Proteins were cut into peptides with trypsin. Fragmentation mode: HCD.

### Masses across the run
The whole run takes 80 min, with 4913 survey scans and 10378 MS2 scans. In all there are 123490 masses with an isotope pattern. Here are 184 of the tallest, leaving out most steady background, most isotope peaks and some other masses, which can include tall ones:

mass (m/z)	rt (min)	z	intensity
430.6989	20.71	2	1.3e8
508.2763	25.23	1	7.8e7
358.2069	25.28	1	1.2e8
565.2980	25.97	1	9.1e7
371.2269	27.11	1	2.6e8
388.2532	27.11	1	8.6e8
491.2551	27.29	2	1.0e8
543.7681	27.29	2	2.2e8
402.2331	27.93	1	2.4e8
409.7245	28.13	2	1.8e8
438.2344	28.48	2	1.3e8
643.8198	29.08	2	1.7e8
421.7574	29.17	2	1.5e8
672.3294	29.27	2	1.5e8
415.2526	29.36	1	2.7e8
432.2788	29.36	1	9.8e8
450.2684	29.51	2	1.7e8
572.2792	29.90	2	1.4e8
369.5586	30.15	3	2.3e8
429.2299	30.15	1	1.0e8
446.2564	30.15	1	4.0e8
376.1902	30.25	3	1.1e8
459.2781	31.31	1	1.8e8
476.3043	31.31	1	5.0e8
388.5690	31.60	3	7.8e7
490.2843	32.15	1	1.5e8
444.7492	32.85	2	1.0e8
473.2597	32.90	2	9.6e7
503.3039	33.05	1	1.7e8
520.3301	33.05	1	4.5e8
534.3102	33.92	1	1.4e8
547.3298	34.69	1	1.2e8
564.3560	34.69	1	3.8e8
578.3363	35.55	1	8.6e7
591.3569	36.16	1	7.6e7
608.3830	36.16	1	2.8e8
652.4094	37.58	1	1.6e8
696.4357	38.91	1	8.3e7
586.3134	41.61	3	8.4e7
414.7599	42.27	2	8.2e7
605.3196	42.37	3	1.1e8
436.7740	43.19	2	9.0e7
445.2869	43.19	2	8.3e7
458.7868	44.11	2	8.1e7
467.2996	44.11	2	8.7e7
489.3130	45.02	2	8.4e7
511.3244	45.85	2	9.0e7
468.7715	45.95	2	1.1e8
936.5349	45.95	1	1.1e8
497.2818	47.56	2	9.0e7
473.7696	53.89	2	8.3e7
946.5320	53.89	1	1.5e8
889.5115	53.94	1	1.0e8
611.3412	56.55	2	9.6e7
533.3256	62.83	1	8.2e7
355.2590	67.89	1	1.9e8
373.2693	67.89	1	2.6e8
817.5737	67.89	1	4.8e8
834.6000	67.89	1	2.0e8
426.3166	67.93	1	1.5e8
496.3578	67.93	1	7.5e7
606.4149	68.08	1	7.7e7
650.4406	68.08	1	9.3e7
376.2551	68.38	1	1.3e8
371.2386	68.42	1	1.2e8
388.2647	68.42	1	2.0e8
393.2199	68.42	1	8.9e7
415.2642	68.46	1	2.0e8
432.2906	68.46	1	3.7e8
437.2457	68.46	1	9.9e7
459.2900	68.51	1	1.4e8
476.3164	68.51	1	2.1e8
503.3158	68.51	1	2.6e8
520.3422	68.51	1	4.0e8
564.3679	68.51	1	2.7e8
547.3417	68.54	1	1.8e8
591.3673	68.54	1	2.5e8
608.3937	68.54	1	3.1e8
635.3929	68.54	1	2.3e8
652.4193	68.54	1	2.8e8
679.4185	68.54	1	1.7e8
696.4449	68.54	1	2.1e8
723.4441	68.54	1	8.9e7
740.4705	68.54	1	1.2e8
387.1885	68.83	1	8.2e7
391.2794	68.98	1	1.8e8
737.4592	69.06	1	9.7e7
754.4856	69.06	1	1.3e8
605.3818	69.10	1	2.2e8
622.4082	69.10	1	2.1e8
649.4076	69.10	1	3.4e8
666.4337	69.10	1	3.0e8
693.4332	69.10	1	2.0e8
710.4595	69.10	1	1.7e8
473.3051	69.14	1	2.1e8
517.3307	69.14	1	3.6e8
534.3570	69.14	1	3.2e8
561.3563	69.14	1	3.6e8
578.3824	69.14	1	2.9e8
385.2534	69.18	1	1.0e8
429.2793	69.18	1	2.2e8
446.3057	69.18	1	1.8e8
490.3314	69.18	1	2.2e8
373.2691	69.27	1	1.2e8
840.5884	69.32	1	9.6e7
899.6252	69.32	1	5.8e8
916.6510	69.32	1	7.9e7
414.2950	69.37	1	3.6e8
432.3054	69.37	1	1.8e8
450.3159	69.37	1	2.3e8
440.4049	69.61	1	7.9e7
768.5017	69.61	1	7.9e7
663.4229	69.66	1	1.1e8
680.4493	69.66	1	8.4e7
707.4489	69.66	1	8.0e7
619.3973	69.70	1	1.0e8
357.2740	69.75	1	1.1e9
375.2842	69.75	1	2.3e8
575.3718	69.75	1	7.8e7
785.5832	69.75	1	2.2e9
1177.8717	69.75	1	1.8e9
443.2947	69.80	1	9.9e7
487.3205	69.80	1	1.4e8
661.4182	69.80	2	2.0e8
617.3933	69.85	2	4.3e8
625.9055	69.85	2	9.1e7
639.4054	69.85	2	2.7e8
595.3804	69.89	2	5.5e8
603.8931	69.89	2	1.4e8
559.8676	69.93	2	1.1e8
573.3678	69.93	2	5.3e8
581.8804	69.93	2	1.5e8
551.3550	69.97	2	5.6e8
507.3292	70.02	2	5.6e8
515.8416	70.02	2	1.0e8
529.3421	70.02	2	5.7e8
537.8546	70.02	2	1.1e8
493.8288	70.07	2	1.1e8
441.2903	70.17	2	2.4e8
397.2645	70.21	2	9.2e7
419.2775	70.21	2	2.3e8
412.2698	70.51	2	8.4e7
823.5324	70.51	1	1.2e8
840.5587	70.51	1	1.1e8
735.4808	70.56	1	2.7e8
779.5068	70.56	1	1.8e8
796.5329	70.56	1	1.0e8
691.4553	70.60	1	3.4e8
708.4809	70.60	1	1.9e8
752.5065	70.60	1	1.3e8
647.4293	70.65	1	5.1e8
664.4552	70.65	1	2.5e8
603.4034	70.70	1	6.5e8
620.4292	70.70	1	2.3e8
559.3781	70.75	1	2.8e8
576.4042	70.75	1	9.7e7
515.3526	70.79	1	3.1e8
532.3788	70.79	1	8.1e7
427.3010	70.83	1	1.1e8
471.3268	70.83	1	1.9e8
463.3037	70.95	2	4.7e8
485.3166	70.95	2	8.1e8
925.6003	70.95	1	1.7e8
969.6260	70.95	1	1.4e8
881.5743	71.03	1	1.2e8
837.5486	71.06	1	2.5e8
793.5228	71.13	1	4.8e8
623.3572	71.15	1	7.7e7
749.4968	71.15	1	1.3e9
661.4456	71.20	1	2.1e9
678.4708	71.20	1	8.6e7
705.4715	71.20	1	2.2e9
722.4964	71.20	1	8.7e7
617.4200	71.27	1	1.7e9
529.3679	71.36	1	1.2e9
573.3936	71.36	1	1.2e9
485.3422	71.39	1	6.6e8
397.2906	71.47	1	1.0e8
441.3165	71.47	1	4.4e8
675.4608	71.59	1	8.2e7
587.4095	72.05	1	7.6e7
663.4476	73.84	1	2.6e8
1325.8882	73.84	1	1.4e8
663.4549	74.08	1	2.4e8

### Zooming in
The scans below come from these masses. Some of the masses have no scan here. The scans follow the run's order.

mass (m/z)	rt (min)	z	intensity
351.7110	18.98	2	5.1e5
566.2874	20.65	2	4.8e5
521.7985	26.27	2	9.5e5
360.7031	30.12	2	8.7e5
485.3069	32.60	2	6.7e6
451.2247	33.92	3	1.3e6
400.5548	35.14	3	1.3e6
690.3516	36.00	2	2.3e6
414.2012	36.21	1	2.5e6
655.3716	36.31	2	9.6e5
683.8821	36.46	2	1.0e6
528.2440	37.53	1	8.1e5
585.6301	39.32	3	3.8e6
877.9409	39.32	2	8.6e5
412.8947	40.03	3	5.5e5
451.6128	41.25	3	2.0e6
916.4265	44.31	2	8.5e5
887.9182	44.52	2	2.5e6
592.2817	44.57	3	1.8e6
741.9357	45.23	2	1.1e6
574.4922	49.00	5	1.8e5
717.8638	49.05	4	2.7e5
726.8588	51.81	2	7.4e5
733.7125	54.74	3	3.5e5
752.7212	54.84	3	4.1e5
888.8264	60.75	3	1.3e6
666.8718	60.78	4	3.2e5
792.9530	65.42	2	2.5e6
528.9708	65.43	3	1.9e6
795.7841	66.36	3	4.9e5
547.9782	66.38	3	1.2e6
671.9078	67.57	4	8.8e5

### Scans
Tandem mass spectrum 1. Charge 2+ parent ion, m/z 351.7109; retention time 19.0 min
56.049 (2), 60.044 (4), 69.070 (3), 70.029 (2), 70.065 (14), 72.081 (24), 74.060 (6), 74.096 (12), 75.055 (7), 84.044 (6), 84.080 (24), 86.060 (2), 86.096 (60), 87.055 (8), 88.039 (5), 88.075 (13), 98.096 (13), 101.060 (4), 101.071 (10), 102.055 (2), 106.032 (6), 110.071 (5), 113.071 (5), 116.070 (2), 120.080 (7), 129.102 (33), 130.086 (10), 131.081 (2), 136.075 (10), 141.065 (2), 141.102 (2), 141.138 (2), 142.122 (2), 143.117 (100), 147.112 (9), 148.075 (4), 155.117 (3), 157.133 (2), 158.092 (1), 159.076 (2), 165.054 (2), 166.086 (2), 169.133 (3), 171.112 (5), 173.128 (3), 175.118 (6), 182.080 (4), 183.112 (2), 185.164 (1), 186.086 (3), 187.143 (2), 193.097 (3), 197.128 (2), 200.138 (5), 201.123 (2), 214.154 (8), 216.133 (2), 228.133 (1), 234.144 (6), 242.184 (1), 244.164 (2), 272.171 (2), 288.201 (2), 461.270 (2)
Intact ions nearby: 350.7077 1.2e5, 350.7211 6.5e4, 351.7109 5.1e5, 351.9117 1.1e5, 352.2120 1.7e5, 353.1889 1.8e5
Top hit: AVANSLK (confidence 35%); anything else (confidence 65%)
Fragment annotation: a2 at 143.117, Imm-L/I at 86.096, y1-H2O at 129.102, Imm-K-NH3 at 84.080, Imm-V at 72.081, y1-NH3 at 130.086, y1 at 147.112, Imm-N at 87.055, a3 at 214.154, b2 at 171.112, Imm-S at 60.044, internal AN at 186.086, internal SL-CO at 173.128, internal SL-H2O at 183.112, y4 at 461.270, internal SL at 201.123, internal AN-CO at 158.092, y2-H2O at 242.184

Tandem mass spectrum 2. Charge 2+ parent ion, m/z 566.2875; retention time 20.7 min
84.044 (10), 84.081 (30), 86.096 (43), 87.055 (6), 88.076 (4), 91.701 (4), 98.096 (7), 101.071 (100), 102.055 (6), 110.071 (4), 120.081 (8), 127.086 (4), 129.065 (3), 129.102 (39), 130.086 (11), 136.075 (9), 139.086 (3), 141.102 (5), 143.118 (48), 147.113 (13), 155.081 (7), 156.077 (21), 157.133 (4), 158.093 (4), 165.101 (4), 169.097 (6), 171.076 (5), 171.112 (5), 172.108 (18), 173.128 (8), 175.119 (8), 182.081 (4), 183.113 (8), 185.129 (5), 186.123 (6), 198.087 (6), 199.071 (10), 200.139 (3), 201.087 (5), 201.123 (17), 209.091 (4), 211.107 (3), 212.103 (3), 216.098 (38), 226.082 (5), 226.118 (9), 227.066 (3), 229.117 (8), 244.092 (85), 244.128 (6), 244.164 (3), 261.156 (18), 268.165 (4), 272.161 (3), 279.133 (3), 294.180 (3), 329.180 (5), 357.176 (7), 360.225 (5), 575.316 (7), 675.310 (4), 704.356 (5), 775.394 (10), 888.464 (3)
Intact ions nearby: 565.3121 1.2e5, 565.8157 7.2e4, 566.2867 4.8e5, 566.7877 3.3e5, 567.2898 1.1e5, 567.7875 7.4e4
Top hit: (cam)-ADIAESQVNK (confidence 80%); anything else (confidence 20%)
Fragment annotation: a1 at 101.071, b2 at 244.092, Imm-L/I at 86.096, y1-H2O at 129.102, a2 at 216.098, Imm-K-NH3 at 84.081, y2 at 261.156, internal DI-CO at 201.123, y1 at 147.113, y1-NH3 at 130.086, y7 at 775.394, Imm-E-H2O at 84.044, internal DI at 229.117, y5 at 575.316, b3 at 357.176, y2-NH3 at 244.128, Imm-N at 87.055, Imm-E at 102.055, b2-H2O at 226.082, y3 at 360.225, internal AE at 201.087, y6 at 704.356, a3 at 329.180, internal IA at 185.129, internal IA-CO at 157.133, b1 at 129.065

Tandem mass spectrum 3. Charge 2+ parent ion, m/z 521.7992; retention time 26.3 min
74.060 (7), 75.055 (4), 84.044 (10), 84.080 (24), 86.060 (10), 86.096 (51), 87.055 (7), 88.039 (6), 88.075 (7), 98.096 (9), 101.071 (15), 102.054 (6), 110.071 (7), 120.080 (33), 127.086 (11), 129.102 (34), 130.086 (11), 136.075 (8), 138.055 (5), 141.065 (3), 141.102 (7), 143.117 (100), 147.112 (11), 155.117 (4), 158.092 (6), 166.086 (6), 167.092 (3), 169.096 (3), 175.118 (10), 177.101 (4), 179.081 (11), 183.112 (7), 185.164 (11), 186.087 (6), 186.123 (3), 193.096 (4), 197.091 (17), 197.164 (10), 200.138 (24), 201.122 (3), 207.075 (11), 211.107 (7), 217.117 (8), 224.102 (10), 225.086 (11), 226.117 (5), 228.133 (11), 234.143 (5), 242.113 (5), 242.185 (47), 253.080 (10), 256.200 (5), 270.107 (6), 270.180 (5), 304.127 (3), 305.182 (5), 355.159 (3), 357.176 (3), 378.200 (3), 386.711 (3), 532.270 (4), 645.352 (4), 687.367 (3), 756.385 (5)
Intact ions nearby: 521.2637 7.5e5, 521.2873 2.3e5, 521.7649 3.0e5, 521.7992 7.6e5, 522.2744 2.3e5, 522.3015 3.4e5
Top hit: (cam)-LVQLGQAEK (confidence 50%); anything else (confidence 50%)
Fragment annotation: a1 at 143.117, Imm-L/I at 86.096, a2 at 242.185, y1-H2O at 129.102, Imm-K-NH3 at 84.080, Imm-Q at 101.071, y1 at 147.112, y1-NH3 at 130.086, Imm-E-H2O at 84.044, Imm-E at 102.054, b2 at 270.180, y7-NH3 at 756.385, y5 at 532.270, y6 at 645.352, y7-H2O²⁺ at 378.200

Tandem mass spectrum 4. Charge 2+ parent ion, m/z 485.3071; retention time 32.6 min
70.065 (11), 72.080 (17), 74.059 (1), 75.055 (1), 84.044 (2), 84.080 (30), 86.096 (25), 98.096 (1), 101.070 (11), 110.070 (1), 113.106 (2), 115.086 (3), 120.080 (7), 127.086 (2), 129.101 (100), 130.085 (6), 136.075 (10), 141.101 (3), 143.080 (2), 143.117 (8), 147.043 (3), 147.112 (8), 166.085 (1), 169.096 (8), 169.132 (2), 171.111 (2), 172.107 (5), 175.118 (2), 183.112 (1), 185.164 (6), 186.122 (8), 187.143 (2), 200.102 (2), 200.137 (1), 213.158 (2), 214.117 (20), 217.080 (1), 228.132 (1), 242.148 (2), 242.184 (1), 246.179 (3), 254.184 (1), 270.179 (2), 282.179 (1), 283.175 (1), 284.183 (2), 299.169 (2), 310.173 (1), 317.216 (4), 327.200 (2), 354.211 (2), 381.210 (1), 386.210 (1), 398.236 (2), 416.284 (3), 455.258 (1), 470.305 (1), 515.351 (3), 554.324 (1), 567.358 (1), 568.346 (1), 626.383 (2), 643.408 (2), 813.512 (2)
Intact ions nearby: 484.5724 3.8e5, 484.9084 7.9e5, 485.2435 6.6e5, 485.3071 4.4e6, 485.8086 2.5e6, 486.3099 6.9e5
Top hit: (cam)-VGLQVVAVK (confidence 85%); anything else (confidence 15%)
Fragment annotation: a1 at 129.101, Imm-K-NH3 at 84.080, Imm-L/I at 86.096, b2 at 214.117, Imm-V at 72.080, Imm-Q at 101.070, y1 at 147.112, a2 at 186.122, internal GL-CO at 143.117, y1-NH3 at 130.085, y3 at 317.216, y5 at 515.351, y4 at 416.284, y2 at 246.179, Imm-Q-NH3 at 84.044, internal GL at 171.111, internal GLQV at 398.236, b3 at 327.200, internal VVA at 270.179, internal LQ at 242.148, y6 at 643.408, internal GLQ at 299.169, y6-NH3 at 626.383, y8 at 813.512, internal QV-CO at 200.137, internal QV at 228.132, b4 at 455.258, b5 at 554.324

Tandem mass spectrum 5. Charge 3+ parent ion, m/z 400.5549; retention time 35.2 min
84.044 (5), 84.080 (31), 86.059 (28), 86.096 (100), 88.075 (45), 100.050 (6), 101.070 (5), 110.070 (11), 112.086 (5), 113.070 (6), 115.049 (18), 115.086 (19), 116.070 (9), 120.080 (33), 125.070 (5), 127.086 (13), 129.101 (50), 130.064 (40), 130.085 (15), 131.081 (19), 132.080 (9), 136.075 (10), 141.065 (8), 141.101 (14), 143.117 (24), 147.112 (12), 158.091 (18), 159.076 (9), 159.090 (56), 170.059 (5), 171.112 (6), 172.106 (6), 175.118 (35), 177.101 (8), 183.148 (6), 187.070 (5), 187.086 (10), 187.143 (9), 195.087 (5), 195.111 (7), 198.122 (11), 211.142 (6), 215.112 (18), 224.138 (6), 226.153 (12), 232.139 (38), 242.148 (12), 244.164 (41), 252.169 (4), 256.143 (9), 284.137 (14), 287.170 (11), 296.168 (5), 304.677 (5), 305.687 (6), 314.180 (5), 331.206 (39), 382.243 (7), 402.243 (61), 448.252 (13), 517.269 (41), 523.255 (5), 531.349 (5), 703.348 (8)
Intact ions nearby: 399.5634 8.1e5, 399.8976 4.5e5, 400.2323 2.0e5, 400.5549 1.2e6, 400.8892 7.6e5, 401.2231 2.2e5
Top hit: (cam)-TKLPWDAVGR (confidence 90%)
Fragment annotation: Imm-L/I at 86.096, y4 at 402.243, Imm-W at 159.090, y5 at 517.269, y3 at 331.206, y2 at 232.139, y1 at 175.118, Imm-K-NH3 at 84.080, internal AV-CO at 143.117, a1 at 131.081, y1-NH3 at 158.091, y2-NH3 at 215.112, internal PW at 284.137, b2 at 287.170, internal PW-CO at 256.143, b1 at 159.076, y6 at 703.348, b3-H2O at 382.243, internal AV at 171.112, internal LP-CO at 183.148, internal LP at 211.142, Imm-R-NH3 at 112.086, internal DA at 187.070, y3-NH3 at 314.180

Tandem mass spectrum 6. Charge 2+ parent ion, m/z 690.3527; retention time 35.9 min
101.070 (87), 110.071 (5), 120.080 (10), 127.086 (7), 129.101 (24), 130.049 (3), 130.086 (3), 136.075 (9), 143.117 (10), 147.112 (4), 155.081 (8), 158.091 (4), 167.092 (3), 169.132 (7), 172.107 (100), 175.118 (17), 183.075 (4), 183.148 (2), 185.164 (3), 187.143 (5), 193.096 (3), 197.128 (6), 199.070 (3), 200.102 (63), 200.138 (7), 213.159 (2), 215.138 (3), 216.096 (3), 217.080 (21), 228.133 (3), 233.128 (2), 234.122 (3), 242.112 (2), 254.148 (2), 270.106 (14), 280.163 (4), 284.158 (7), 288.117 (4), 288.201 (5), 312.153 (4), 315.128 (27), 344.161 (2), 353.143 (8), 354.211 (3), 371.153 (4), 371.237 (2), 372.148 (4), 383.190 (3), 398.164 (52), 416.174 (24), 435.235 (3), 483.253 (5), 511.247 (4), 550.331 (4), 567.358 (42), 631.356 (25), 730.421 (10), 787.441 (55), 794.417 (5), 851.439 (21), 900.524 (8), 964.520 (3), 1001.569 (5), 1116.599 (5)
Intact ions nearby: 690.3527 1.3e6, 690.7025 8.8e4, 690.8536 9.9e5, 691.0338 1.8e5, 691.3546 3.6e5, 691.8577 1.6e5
Top hit: (cam)-AADTIGYPVM(ox)IR (confidence 70%); anything else (confidence 30%)
Fragment annotation: a2 at 172.107, a1 at 101.070, b2 at 200.102, y7-CH4SO at 787.441, b4-H2O at 398.164, y5-CH4SO at 567.358, b3 at 315.128, y5 at 631.356, b4 at 416.174, y7 at 851.439, internal DT at 217.080, y1 at 175.118, internal ADT-H2O at 270.106, y6-CH4SO at 730.421, Imm-Y at 136.075, y8-CH4SO at 900.524, internal PV-CO at 169.132, internal PV at 197.128, y10-CH4SO at 1116.599, y2 at 288.201, y9-CH4SO at 1001.569, y6 at 794.417, internal TI-CO at 187.143, y1-NH3 at 158.091, b5-H2O at 511.247, internal ADT at 288.117, y8 at 964.520, internal DT-H2O at 199.070, internal TI at 215.138, y3 at 435.235, y3-CH4SO at 371.237, internal PVM(ox) at 344.161

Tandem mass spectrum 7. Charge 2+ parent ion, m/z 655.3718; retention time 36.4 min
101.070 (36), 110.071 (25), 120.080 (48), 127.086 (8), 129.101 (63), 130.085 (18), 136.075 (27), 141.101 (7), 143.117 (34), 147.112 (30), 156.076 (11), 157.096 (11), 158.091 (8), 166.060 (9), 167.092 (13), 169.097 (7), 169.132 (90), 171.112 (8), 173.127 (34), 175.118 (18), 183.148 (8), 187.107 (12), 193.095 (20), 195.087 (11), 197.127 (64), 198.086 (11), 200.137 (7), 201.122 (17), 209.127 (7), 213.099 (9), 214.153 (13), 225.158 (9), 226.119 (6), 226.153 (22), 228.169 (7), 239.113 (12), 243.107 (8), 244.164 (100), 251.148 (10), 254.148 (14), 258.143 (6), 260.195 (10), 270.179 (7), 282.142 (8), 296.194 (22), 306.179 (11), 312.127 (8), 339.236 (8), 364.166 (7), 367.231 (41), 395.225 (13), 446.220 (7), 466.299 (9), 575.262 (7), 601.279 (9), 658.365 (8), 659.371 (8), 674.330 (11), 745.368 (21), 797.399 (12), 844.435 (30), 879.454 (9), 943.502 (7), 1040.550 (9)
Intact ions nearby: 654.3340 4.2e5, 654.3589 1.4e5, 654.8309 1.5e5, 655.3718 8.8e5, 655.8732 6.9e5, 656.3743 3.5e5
Top hit: VGIPVVAVESDPK (confidence 99%)
Fragment annotation: y2 at 244.164, a2 at 129.101, b4 at 367.231, y1 at 147.112, y8 at 844.435, y2-H2O at 226.153, internal PVV at 296.194, y7 at 745.368, y1-NH3 at 130.085, b2 at 157.096, y6 at 674.330, y10 at 1040.550, b5 at 466.299, a4 at 339.236, b3 at 270.179, y5 at 575.262, y4 at 446.220, y9 at 943.502

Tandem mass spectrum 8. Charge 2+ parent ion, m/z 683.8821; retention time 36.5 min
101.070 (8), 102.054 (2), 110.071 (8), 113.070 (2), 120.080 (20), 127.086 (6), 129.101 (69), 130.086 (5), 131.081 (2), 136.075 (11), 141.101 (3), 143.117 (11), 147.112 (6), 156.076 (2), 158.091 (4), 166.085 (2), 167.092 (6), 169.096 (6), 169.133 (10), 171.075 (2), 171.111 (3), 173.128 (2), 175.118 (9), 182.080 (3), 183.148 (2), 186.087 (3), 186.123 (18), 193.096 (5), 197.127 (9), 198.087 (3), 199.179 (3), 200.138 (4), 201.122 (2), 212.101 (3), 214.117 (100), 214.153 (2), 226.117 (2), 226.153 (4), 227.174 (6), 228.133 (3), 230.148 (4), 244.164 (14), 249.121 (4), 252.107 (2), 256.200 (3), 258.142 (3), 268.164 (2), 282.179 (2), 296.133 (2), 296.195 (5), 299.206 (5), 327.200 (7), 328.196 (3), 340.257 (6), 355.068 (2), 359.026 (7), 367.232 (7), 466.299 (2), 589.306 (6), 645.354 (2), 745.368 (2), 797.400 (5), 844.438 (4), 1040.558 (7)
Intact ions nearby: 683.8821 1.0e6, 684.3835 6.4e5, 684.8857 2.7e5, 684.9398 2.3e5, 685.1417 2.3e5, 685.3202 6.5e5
Compared with scan 7, the neutral mass is about 57.02 Da heavier. The peaks in common include scan 7's y1, y2, y7, y8 and y10. Shifted by that mass: scan 7's b2 to 214.117, b3 to 327.200.
Top hit: (cam)-VGIPVVAVESDPK (confidence 70%); anything else (confidence 30%)
Fragment annotation: b2 at 214.117, a1 at 129.101, a2 at 186.123, y2 at 244.164, internal GI-CO at 143.117, internal PV-CO at 169.133, internal PV at 197.127, b3 at 327.200, y10 at 1040.558, internal GIPV at 367.232, y1 at 147.112, internal PVV at 296.195, y1-NH3 at 130.086, a3 at 299.206, y2-H2O at 226.153, y8 at 844.438, internal GI at 171.111, internal PVVAV at 466.299, internal GIP at 268.164, y7 at 745.368, Imm-E at 102.054

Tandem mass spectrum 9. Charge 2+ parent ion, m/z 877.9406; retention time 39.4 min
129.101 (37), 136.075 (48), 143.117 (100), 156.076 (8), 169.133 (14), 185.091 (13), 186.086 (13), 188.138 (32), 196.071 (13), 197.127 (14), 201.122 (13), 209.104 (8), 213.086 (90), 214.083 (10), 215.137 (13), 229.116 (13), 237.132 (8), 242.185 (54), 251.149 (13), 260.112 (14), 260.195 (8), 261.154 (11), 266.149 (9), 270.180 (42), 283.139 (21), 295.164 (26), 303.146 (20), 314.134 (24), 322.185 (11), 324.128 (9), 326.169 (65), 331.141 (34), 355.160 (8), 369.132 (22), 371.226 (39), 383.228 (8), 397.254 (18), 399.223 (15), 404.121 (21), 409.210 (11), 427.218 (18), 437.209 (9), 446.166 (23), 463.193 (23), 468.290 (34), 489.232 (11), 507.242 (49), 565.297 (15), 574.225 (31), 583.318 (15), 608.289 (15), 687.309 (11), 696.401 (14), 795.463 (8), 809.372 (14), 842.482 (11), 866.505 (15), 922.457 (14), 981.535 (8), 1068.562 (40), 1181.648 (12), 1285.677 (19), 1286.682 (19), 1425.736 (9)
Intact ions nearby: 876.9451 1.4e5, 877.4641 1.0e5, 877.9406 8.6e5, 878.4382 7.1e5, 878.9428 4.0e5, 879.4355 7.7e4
Top hit: (cam)-IC(cam)DQISDAVLDAHLK (confidence 90%)
Fragment annotation: a1 at 143.117, y2-H2O at 242.185, y10 at 1068.562, y1-H2O at 129.101, b2 at 331.141, y4 at 468.290, b4 at 574.225, b3 at 446.166, internal C(cam)DQ at 404.121, a2 at 303.146, y3 at 397.254, internal DAVL at 399.223, y5 at 583.318, y8 at 866.505, y6 at 696.401, y11 at 1181.648, internal AHL at 322.185, b5 at 687.309, internal DAH at 324.128, internal LDAH at 437.209, y9 at 981.535, y7 at 795.463, y2 at 260.195

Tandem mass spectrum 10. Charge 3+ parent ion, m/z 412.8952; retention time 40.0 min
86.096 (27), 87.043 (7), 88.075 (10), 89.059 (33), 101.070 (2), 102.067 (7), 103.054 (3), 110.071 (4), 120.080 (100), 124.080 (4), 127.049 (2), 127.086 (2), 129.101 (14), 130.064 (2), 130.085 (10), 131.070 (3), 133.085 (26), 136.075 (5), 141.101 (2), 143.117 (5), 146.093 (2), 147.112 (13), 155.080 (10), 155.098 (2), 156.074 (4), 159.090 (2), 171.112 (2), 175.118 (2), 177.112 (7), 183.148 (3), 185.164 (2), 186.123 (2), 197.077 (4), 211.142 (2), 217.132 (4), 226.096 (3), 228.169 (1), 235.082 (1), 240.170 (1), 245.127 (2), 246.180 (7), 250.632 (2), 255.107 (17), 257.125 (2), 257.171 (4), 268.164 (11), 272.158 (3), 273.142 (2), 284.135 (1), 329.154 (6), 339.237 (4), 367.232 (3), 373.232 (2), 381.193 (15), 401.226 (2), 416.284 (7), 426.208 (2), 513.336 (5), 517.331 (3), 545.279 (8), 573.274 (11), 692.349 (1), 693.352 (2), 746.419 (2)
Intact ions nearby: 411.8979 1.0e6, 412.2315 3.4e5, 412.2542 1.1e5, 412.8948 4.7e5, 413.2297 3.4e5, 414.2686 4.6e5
Top hit: (cam)-DRPFFTGLVK (confidence 65%); anything else (confidence 35%)
Fragment annotation: Imm-F at 120.080, Imm-L/I at 86.096, y1-H2O at 129.101, y1 at 147.112, b4 at 573.274, y1-NH3 at 130.085, a4 at 545.279, y4 at 416.284, y2 at 246.180, b2 at 329.154, internal GL-CO at 143.117, internal PF-CO at 217.132, b2-H2O²⁺ at 156.074, internal TGL at 272.158, y5 at 517.331, internal RPF at 401.226, internal GL at 171.112, b3 at 426.208, internal PF at 245.127, y2-H2O at 228.169

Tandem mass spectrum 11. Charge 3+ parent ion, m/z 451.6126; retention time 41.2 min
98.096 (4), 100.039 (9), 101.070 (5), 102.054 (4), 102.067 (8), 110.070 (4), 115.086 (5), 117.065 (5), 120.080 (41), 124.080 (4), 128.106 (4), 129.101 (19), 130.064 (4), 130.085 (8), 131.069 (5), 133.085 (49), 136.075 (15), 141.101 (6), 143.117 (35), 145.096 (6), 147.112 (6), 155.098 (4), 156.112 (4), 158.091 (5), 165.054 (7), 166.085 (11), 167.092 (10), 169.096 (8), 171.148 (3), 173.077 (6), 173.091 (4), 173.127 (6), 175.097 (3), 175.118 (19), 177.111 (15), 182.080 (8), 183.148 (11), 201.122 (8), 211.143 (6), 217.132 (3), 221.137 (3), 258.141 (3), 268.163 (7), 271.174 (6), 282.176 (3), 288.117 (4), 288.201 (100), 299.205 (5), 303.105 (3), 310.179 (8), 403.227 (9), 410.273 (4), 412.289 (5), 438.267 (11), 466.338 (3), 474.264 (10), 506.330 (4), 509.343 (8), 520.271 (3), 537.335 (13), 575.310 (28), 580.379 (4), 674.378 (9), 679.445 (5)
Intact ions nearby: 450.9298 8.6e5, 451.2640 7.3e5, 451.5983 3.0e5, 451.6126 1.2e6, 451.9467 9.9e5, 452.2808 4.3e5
Top hit: (cam)-LKLPAVVTADLR (confidence 70%); anything else (confidence 30%)
Fragment annotation: y2 at 288.201, a1 at 143.117, y5 at 575.310, y1 at 175.118, internal LP-CO at 183.148, y4 at 474.264, y3 at 403.227, y6 at 674.378, internal PA at 169.096, b4 at 509.343, internal VT at 201.122, internal PAV at 268.163, internal TA-CO at 145.096, internal VT-CO at 173.127, y2-NH3 at 271.174, b2-H2O²⁺ at 141.101, internal LP at 211.143, b6 at 679.445, y1-NH3 at 158.091, b2 at 299.205, b3 at 412.289, b5 at 580.379, internal TAD at 288.117, internal KLPA at 410.273, internal TA at 173.091, b2-NH3 at 282.176

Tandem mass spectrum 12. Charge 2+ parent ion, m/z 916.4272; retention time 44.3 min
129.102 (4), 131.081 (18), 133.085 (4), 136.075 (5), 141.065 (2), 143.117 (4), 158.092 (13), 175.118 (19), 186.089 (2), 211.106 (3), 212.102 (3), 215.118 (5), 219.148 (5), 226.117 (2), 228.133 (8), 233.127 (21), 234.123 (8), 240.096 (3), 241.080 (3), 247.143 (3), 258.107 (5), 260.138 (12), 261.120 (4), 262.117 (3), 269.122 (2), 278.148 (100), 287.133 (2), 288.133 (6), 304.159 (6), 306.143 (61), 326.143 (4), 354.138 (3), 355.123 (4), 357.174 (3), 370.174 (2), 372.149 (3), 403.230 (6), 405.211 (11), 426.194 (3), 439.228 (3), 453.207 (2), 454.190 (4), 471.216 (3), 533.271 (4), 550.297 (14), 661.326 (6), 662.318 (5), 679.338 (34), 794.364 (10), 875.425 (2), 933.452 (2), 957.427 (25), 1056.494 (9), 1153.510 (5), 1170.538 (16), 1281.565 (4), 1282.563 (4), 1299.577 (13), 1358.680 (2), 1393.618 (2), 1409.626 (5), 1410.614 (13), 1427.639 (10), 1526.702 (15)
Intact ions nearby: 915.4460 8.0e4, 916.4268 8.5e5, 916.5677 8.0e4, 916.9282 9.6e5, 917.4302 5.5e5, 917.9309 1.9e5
Top hit: (cam)-TFVQENVYDEFVER (confidence 70%); anything else (confidence 30%)
Fragment annotation: a2 at 278.148, b2 at 306.143, y5 at 679.338, y7 at 957.427, y1 at 175.118, a1 at 131.081, y9 at 1170.538, y12 at 1526.702, y4 at 550.297, y11-NH3 at 1410.614, y10 at 1299.577, y1-NH3 at 158.092, b3 at 405.211, y11 at 1427.639, y6 at 794.364, y8 at 1056.494, internal VQ at 228.133, y5-H2O at 661.326, b2-H2O at 288.133, y2 at 304.159, y3 at 403.230, internal FV-CO at 219.148, Imm-Y at 136.075, internal QE at 258.107, y11-H2O at 1409.626, b9 at 1153.510, b10 at 1282.563, b4 at 533.271, y10-H2O at 1281.565, internal QEN at 372.149, internal QE-H2O at 240.096, internal FV at 247.143, internal VQEN at 471.216, internal QEN-H2O at 354.138, internal VQE at 357.174, b7 at 875.425, y2-NH3 at 287.133

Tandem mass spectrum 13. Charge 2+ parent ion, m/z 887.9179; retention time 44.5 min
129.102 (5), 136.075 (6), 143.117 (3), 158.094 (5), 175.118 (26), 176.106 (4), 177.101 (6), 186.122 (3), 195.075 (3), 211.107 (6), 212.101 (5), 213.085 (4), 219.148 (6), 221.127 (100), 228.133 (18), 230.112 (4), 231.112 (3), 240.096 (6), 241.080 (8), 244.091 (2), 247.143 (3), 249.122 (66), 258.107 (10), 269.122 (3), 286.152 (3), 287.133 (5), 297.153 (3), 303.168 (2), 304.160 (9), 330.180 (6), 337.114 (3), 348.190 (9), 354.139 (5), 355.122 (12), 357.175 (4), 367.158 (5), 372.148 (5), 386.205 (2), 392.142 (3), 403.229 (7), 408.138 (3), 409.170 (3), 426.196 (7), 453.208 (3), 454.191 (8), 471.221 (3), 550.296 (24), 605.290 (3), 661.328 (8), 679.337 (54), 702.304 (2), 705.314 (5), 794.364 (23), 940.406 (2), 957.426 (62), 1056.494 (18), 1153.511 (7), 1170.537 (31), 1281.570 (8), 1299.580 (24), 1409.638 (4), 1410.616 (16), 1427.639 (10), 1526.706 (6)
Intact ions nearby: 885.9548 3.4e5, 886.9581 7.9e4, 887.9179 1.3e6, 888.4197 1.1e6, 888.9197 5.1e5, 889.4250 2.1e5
Top hit: TFVQENVYDEFVER (confidence 99%)
Fragment annotation: a2 at 221.127, b2 at 249.122, y7 at 957.426, y5 at 679.337, y9 at 1170.537, y1 at 175.118, y10 at 1299.580, y4 at 550.296, y6 at 794.364, internal VQ at 228.133, y8 at 1056.494, y11-NH3 at 1410.616, y11 at 1427.639, internal QE at 258.107, y2 at 304.160, b3 at 348.190, y10-H2O at 1281.570, y5-H2O at 661.328, y9-NH3 at 1153.511, y3 at 403.229, internal QE-H2O at 240.096, y12 at 1526.706, internal FV-CO at 219.148, b3-H2O at 330.180, Imm-Y at 136.075, y11-H2O²⁺ at 705.314, y2-NH3 at 287.133, internal QEN at 372.148, y1-NH3 at 158.094, internal QEN-H2O at 354.139, internal VQE at 357.175, internal QE-CO at 230.112, y11-H2O at 1409.638, internal FV at 247.143, b2-H2O at 231.112, y2-H2O at 286.152, internal YDE at 408.138, b5 at 605.290, internal DEF at 392.142, internal EN at 244.091, b6-NH3 at 702.304, y7-NH3 at 940.406, y3-NH3 at 386.205

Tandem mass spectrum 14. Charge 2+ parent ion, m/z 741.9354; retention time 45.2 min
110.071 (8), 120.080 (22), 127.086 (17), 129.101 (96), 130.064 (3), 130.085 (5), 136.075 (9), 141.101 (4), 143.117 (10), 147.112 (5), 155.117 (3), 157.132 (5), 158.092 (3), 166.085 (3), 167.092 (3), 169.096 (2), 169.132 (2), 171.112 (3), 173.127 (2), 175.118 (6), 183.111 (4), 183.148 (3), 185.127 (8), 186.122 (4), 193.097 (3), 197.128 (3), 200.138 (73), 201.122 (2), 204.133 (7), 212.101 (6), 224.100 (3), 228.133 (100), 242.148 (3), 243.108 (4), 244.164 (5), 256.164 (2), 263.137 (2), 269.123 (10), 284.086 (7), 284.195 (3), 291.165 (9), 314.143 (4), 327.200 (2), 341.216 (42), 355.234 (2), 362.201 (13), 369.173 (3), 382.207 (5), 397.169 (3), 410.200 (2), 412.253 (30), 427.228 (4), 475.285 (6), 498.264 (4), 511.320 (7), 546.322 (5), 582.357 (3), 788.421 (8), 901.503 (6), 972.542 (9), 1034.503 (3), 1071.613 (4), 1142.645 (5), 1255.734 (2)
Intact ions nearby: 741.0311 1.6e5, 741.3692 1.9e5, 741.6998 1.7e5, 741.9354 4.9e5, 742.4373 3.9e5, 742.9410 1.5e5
Top hit: (cam)-VAIAVAINQAIASGK (confidence 75%); anything else (confidence 25%)
Fragment annotation: b2 at 228.133, a1 at 129.101, a2 at 200.138, b3 at 341.216, b4 at 412.253, y4 at 362.201, internal AV-CO at 143.117, y3 at 291.165, y10 at 972.542, y8 at 788.421, internal AI at 185.127, y2 at 204.133, b5 at 511.320, y5 at 475.285, y9 at 901.503, internal AI-CO at 157.132, y1 at 147.112, y6 at 546.322, y1-NH3 at 130.085, y12 at 1142.645, y11 at 1071.613, internal NQA at 314.143, internal NQ at 243.108, internal AINQ at 427.228, y2-H2O at 186.122, b6 at 582.357, internal AVA at 242.148, internal AV at 171.112, internal IAV at 284.195, internal AIA at 256.164, y13 at 1255.734, internal AIAV at 355.234

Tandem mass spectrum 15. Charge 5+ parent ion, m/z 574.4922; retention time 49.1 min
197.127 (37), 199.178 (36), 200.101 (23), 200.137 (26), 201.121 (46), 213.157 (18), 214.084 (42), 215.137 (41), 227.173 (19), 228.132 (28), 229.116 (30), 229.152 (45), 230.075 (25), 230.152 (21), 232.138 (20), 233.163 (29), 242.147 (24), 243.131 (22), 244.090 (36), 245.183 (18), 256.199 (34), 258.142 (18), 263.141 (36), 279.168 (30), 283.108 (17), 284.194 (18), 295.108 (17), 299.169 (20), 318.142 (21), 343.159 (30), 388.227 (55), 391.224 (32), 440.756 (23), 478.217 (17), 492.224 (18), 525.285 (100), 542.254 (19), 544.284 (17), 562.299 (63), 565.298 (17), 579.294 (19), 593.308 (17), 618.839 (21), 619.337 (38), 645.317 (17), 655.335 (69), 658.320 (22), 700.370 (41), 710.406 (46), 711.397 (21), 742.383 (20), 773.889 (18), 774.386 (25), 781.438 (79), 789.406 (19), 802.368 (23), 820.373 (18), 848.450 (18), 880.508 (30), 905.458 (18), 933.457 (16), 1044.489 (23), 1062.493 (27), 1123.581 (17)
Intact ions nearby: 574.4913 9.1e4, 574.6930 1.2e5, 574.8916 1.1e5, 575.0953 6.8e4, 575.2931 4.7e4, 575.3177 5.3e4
Top hit: DGTTRTTSLELFM(ox)YLNEVAGKHGVGR (confidence 99%)
Fragment annotation: y5 at 525.285, y8 at 781.438, y11²⁺ at 562.299, y4 at 388.227, y7 at 710.406, y13²⁺ at 700.370, y8²⁺ at 391.224, y9 at 880.508, internal NEV at 343.159, internal VAG at 228.132, b10 at 1062.493, y14²⁺ M+1 at 774.386, b18²⁺ at 1044.489, y9²⁺ at 440.756, b8-H2O at 802.368, y12²⁺ at 618.839, y2 at 232.138, b11-H2O²⁺ at 579.294, a9 at 905.458, y14²⁺ at 773.889, b8 at 820.373, y11 at 1123.581, b9 at 933.457

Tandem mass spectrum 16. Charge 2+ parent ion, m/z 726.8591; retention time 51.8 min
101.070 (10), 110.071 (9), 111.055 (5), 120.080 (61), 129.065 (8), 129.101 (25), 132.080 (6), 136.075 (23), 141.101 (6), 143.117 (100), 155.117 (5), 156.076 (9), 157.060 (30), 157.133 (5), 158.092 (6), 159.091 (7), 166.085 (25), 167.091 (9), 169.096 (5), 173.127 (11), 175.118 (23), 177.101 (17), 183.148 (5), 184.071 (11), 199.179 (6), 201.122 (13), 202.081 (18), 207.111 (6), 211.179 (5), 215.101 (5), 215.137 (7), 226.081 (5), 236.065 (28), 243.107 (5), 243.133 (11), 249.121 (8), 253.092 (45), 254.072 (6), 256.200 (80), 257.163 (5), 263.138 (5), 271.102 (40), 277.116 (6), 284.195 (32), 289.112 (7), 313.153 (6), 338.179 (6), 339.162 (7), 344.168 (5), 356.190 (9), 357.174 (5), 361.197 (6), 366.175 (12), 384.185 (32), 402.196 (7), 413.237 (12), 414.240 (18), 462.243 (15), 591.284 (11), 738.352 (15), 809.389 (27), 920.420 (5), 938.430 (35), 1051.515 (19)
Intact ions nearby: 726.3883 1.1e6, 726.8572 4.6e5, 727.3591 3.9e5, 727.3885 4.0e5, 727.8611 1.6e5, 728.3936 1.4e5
Top hit: (cam)-GSSLIEAFETWR (confidence 70%); anything else (confidence 30%)
Fragment annotation: Imm-F at 120.080, b3-H2O at 271.102, y7 at 938.430, b4-H2O at 384.185, y6 at 809.389, y1 at 175.118, y8 at 1051.515, b2 at 202.081, y3 at 462.243, y5 at 738.352, b2-H2O at 184.071, y4 at 591.284, Imm-W at 159.091, b3 at 289.112, b4 at 402.196, y1-NH3 at 158.092, y2 at 361.197, y7-H2O at 920.420, y2-NH3 at 344.168

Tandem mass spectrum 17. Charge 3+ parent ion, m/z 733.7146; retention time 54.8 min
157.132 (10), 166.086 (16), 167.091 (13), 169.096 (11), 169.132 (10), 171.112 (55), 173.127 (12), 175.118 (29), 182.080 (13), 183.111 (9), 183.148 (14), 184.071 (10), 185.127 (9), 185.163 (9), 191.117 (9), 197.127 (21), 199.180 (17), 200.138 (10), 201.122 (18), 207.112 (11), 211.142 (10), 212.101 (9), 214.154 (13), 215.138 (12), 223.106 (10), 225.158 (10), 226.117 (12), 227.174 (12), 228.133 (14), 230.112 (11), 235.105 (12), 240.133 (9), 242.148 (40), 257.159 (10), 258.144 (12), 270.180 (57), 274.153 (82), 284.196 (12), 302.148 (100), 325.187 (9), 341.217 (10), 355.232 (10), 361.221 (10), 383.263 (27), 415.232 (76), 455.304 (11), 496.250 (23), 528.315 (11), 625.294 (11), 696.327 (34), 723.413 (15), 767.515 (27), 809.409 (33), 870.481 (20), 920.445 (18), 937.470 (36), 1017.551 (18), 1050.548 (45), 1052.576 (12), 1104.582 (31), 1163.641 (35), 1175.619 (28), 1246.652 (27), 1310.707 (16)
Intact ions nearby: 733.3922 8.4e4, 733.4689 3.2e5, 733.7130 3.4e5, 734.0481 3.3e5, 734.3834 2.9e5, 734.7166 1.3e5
Top hit: IGAFSYGSGLAASFFSFRVSK (confidence 90%)
Fragment annotation: b2 at 171.112, b3 at 242.148, b7 at 696.327, y9 at 1104.582, y10 at 1175.619, y11 at 1246.652, y7 at 870.481, y8 at 1017.551, y6 at 723.413, a3 at 214.154, internal SGL at 258.144, internal AAS at 230.112, internal AAS-H2O at 212.101, internal SGL-H2O at 240.133

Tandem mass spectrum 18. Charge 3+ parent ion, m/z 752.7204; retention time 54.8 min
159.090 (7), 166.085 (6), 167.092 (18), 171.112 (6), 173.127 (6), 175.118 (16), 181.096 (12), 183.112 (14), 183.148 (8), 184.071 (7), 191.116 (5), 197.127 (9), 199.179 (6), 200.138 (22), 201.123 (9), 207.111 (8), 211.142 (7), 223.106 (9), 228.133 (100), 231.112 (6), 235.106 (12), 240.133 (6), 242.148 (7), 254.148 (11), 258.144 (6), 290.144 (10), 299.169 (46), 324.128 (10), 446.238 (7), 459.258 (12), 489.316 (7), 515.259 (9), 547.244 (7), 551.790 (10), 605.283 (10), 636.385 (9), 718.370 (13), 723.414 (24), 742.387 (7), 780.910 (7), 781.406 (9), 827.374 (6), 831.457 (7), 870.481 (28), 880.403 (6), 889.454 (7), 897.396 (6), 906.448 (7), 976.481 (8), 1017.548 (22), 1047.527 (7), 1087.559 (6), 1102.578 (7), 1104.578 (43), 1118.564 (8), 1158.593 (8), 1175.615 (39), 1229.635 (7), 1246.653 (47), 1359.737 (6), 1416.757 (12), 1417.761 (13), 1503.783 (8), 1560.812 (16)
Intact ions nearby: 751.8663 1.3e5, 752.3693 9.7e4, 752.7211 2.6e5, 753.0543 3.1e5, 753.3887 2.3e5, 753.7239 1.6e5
Against scan 17, the neutral mass is about 57.02 Da heavier. The peaks in common include that scan's y6, y7, y8, y9, y10 and y11. Shifted by that mass: that scan's b2 to 228.133, b3 to 299.169.
Top hit: (cam)-IGAFSYGSGLAASFFSFRVSK (confidence 90%)
Fragment annotation: b2 at 228.133, y11 at 1246.653, b3 at 299.169, y9 at 1104.578, y10 at 1175.615, y7 at 870.481, y6 at 723.414, a2 at 200.138, y8 at 1017.548, y15 at 1560.812, y13 M+1 at 1417.761, y13 at 1416.757, internal FS at 235.106, b5-H2O at 515.259, y15²⁺ M+1 at 781.406, y5 at 636.385, y10-NH3 at 1158.593, internal FS-CO at 207.111, y14 at 1503.783, y4 at 489.316, internal GLA at 242.148, y15²⁺ at 780.910, b4 at 446.238, y11-NH3 at 1229.635, b1 at 171.112, y9-NH3 at 1087.559, y12 at 1359.737, internal SGL-H2O at 240.133, internal SGL at 258.144

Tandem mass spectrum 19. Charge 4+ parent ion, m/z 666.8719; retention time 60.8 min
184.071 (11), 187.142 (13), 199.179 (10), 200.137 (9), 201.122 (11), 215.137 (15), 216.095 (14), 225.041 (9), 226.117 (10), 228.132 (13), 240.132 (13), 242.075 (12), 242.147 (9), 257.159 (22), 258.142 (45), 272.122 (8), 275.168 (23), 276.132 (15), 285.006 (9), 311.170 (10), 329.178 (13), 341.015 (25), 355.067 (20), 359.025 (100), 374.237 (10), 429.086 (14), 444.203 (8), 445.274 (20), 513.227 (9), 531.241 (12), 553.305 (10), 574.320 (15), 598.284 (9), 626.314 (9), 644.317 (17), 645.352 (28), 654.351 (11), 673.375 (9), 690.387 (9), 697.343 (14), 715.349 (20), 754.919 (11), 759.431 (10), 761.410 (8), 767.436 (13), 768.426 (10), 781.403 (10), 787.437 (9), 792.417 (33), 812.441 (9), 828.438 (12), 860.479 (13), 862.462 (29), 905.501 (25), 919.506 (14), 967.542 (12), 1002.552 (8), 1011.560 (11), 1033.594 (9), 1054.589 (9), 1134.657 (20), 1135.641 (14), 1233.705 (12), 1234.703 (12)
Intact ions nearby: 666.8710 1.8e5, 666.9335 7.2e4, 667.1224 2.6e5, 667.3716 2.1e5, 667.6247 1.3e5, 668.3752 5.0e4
Top hit: TAVDSGIALLTNFQVTKLFAEAVQK (confidence 99%)
Fragment annotation: y2-NH3 at 258.142, y7 at 792.417, y15²⁺ at 862.462, y6 at 645.352, y8 at 905.501, y2 at 275.168, y2-H2O at 257.159, y10 at 1134.657, y4 at 445.274, b8 at 715.349, b7 at 644.317, y5 at 574.320, b8-H2O at 697.343, internal LTN at 329.178, b9 at 828.438, b6 at 531.241, y11 M+1 at 1234.703, y11 at 1233.705, y13²⁺ at 754.919, internal LTN-H2O at 311.170, y3 at 374.237, y9 at 1033.594, internal GIA at 242.147, b7-H2O at 626.314, b6-H2O at 513.227, internal AEA at 272.122, y18-NH3²⁺ at 1002.552

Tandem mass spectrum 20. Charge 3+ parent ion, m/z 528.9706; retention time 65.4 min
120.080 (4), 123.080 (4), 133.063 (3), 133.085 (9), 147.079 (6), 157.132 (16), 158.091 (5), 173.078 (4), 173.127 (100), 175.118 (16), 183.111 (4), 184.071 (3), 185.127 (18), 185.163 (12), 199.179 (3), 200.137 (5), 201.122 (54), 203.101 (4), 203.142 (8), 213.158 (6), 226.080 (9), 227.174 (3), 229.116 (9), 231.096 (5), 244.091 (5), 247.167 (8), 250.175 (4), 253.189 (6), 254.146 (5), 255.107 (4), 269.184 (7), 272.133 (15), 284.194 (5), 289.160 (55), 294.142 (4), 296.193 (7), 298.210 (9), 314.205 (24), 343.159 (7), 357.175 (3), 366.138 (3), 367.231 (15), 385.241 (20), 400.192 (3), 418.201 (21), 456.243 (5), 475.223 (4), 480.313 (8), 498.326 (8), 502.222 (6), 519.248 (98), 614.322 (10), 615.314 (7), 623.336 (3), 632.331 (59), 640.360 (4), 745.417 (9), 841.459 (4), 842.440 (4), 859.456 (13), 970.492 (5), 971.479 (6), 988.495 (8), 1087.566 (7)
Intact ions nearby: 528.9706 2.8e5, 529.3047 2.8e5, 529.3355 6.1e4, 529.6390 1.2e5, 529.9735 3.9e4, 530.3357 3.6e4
Top hit: SLLAIVENLLTENR (confidence 99%)
Fragment annotation: a2 at 173.127, y4 at 519.248, y5 at 632.331, y2 at 289.160, b2 at 201.122, b3 at 314.205, y3 at 418.201, b4 at 385.241, internal LA at 185.127, y1 at 175.118, internal LA-CO at 157.132, y2-NH3 at 272.133, b4-H2O at 367.231, y7 at 859.456, internal IV-CO at 185.163, y5-H2O at 614.322, internal VE at 229.116, internal EN-H2O at 226.080, y6 at 745.417, internal LLA at 298.210, y8 at 988.495, b5 at 498.326, b5-H2O at 480.313, y9 at 1087.566, internal VEN at 343.159, b3-H2O at 296.193, y4-NH3 at 502.222, y8-NH3 at 971.479, internal IV at 213.158, y1-NH3 at 158.091, internal AIV at 284.194, internal EN at 244.091, y8-H2O at 970.492, internal IVEN at 456.243, internal TE at 231.096, internal TE-CO at 203.101, b2-H2O at 183.111, internal LL at 227.174, internal ENL at 357.175, internal LL-CO at 199.179, y3-H2O at 400.192

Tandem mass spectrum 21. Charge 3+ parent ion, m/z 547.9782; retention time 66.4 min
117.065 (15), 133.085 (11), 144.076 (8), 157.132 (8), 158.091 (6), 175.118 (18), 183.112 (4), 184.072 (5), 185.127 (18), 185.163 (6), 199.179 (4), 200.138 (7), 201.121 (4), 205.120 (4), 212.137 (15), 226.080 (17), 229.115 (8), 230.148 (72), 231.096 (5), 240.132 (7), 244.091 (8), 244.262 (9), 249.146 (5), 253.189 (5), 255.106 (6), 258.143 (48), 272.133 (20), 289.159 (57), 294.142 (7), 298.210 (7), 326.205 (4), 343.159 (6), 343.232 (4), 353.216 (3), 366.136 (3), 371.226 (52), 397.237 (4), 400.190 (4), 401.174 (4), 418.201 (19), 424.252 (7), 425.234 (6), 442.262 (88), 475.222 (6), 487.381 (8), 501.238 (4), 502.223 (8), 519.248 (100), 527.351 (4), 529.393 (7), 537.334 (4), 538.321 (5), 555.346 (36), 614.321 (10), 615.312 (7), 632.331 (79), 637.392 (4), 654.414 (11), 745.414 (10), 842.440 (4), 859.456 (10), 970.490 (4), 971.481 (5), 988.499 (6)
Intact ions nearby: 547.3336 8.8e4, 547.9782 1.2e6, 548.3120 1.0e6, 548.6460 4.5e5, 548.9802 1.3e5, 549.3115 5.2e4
Compared with scan 20, the neutral mass is about 57.02 Da heavier. The peaks in common include scan 20's y1, y2, y3, y4, y5, y6, y7 and y8. Moved by the same mass: that scan's b2 to 258.143, b3 to 371.226, b4 to 442.262, b5 to 555.346.
Top hit: (cam)-SLLAIVENLLTENR (confidence 75%); anything else (confidence 25%)
Fragment annotation: y4 at 519.248, b4 at 442.262, y5 at 632.331, a2 at 230.148, y2 at 289.159, b3 at 371.226, b2 at 258.143, b5 at 555.346, y2-NH3 at 272.133, y3 at 418.201, internal LA at 185.127, y1 at 175.118, internal EN-H2O at 226.080, a1 at 117.065, b6 at 654.414, y6 at 745.414, y5-H2O at 614.321, y7 at 859.456, internal VE at 229.115, internal EN at 244.091, internal LA-CO at 157.132, y4-NH3 at 502.223, internal LLA at 298.210, b4-H2O at 424.252, b2-H2O at 240.132, y1-NH3 at 158.091, internal VEN at 343.159, y8 at 988.499, internal TE at 231.096, y3-H2O at 400.190, y8-H2O at 970.490, y4-H2O at 501.238, y3-NH3 at 401.174, internal VE-CO at 201.121, a3 at 343.232, b5-H2O at 537.334, a5 at 527.351, b3-H2O at 353.216

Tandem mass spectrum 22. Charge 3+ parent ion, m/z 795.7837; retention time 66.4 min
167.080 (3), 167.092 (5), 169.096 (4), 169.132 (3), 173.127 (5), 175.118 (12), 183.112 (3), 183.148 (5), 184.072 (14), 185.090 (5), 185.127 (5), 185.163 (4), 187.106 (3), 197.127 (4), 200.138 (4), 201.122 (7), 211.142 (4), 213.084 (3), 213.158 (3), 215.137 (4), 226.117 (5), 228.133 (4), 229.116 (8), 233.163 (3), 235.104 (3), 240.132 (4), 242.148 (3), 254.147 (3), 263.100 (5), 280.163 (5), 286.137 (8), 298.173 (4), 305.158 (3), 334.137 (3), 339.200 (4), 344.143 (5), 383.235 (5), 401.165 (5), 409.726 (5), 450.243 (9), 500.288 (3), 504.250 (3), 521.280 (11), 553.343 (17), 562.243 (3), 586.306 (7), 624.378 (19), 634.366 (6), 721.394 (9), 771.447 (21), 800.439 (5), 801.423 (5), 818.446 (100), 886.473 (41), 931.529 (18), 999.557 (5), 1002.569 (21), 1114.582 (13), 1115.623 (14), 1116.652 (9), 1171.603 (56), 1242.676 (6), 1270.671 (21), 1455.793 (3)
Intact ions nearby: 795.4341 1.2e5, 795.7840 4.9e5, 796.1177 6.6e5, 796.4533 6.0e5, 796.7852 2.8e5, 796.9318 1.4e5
Top hit: (ac)-ALRVAAFDLDGVLALPSIAGAFR (confidence 99%)
Fragment annotation: y8 at 818.446, b11 at 1171.603, b8 at 886.473, b7 at 771.447, b12 at 1270.671, y10 at 1002.569, b6 at 624.378, y9 at 931.529, b5 at 553.343, b10 at 1114.582, y1 at 175.118, y5 at 521.280, y4 at 450.243, y7 at 721.394, internal DL at 229.116, internal LDG at 286.137, b11²⁺ at 586.306, internal SI at 201.122, y6 at 634.366, a12 at 1242.676, b9 at 999.557, internal DLDG at 401.165, y8-NH3 at 801.423, internal SI-CO at 173.127, internal LA at 185.127, internal PS at 185.090, y8²⁺ at 409.726, internal LP-CO at 183.148, internal DLD at 344.143, internal FD at 263.100, y8-H2O at 800.439, b3 at 383.235, internal LPS-H2O at 280.163, internal VL-CO at 185.163, internal LPS at 298.173, internal LP at 211.142, internal VAA at 242.148, internal VL at 213.158, internal AFD at 334.137, internal SI-H2O at 183.112, internal FD-CO at 235.104, internal PS-H2O at 167.080, y2-NH3 at 305.158, y5-NH3 at 504.250

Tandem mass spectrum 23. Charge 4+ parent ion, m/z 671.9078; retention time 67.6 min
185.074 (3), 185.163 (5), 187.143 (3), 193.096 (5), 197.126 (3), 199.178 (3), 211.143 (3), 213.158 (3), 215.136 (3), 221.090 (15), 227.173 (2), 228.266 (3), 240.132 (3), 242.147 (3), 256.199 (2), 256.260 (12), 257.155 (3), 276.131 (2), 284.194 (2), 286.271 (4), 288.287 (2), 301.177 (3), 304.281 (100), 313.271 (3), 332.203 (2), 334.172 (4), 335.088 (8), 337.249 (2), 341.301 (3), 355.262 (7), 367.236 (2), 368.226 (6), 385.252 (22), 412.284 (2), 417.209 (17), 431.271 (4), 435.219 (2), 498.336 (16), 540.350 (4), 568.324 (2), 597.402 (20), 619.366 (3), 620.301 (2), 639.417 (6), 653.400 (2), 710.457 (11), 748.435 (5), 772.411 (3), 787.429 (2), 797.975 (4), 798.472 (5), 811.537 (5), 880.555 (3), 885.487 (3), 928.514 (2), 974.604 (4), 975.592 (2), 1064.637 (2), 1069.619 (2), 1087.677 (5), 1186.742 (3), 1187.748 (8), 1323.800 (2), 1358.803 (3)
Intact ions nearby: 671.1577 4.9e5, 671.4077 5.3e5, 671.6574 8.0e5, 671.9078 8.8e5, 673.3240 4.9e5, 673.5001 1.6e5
Top hit: KQLGLVALGFAFLHVIYTLVIPIR selected as M+3 (confidence 90%)
Fragment annotation: y3 at 385.252, y5 at 597.402, y4 at 498.336, b7 at 710.457, y10 M+1 at 1187.748, y3-NH3 at 368.226, b6 at 639.417, b15²⁺ M+1 at 798.472, y9 at 1087.677, b14²⁺ at 748.435, y7 at 811.537, b15²⁺ at 797.975, y8 at 974.604, b5 at 540.350, b13 at 1358.803, y10 at 1186.742, b9 at 880.555, b2-NH3 at 240.132, b2 at 257.155, internal ALG at 242.147, y11 at 1323.800, y11-H2O²⁺ at 653.400, internal LGL at 284.194, internal GFA at 276.131

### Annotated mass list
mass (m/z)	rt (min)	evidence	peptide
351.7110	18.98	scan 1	AVANSLK (only a guess)
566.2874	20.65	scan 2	(cam)-ADIAESQVNK (uncertain)
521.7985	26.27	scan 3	(cam)-LVQLGQAEK (only a guess)
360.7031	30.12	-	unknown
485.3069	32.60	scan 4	(cam)-VGLQVVAVK
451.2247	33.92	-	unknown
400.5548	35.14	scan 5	(cam)-TKLPWDAVGR
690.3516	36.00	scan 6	(cam)-AADTIGYPVM(ox)IR (uncertain)
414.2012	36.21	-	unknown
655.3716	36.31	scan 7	VGIPVVAVESDPK
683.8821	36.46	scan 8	(cam)-VGIPVVAVESDPK (uncertain)
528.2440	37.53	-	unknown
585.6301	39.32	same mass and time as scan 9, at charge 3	(cam)-IC(cam)DQISDAVLDAHLK
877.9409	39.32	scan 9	(cam)-IC(cam)DQISDAVLDAHLK
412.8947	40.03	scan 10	(cam)-DRPFFTGLVK (uncertain)
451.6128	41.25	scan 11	(cam)-LKLPAVVTADLR (uncertain)
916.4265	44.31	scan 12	(cam)-TFVQENVYDEFVER (uncertain)
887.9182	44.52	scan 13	TFVQENVYDEFVER
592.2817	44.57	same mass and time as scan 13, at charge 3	TFVQENVYDEFVER
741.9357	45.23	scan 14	(cam)-VAIAVAINQAIASGK (uncertain)
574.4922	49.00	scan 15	DGTTRTTSLELFM(ox)YLNEVAGKHGVGR
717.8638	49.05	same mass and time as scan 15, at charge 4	DGTTRTTSLELFM(ox)YLNEVAGKHGVGR
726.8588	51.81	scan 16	(cam)-GSSLIEAFETWR (uncertain)
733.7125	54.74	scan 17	IGAFSYGSGLAASFFSFRVSK
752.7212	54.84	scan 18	(cam)-IGAFSYGSGLAASFFSFRVSK
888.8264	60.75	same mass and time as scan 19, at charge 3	TAVDSGIALLTNFQVTKLFAEAVQK
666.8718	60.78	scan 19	TAVDSGIALLTNFQVTKLFAEAVQK
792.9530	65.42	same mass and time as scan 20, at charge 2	SLLAIVENLLTENR
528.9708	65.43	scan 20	SLLAIVENLLTENR
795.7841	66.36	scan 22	(ac)-ALRVAAFDLDGVLALPSIAGAFR
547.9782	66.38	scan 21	(cam)-SLLAIVENLLTENR (uncertain)
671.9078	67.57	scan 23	KQLGLVALGFAFLHVIYTLVIPIR selected as M+3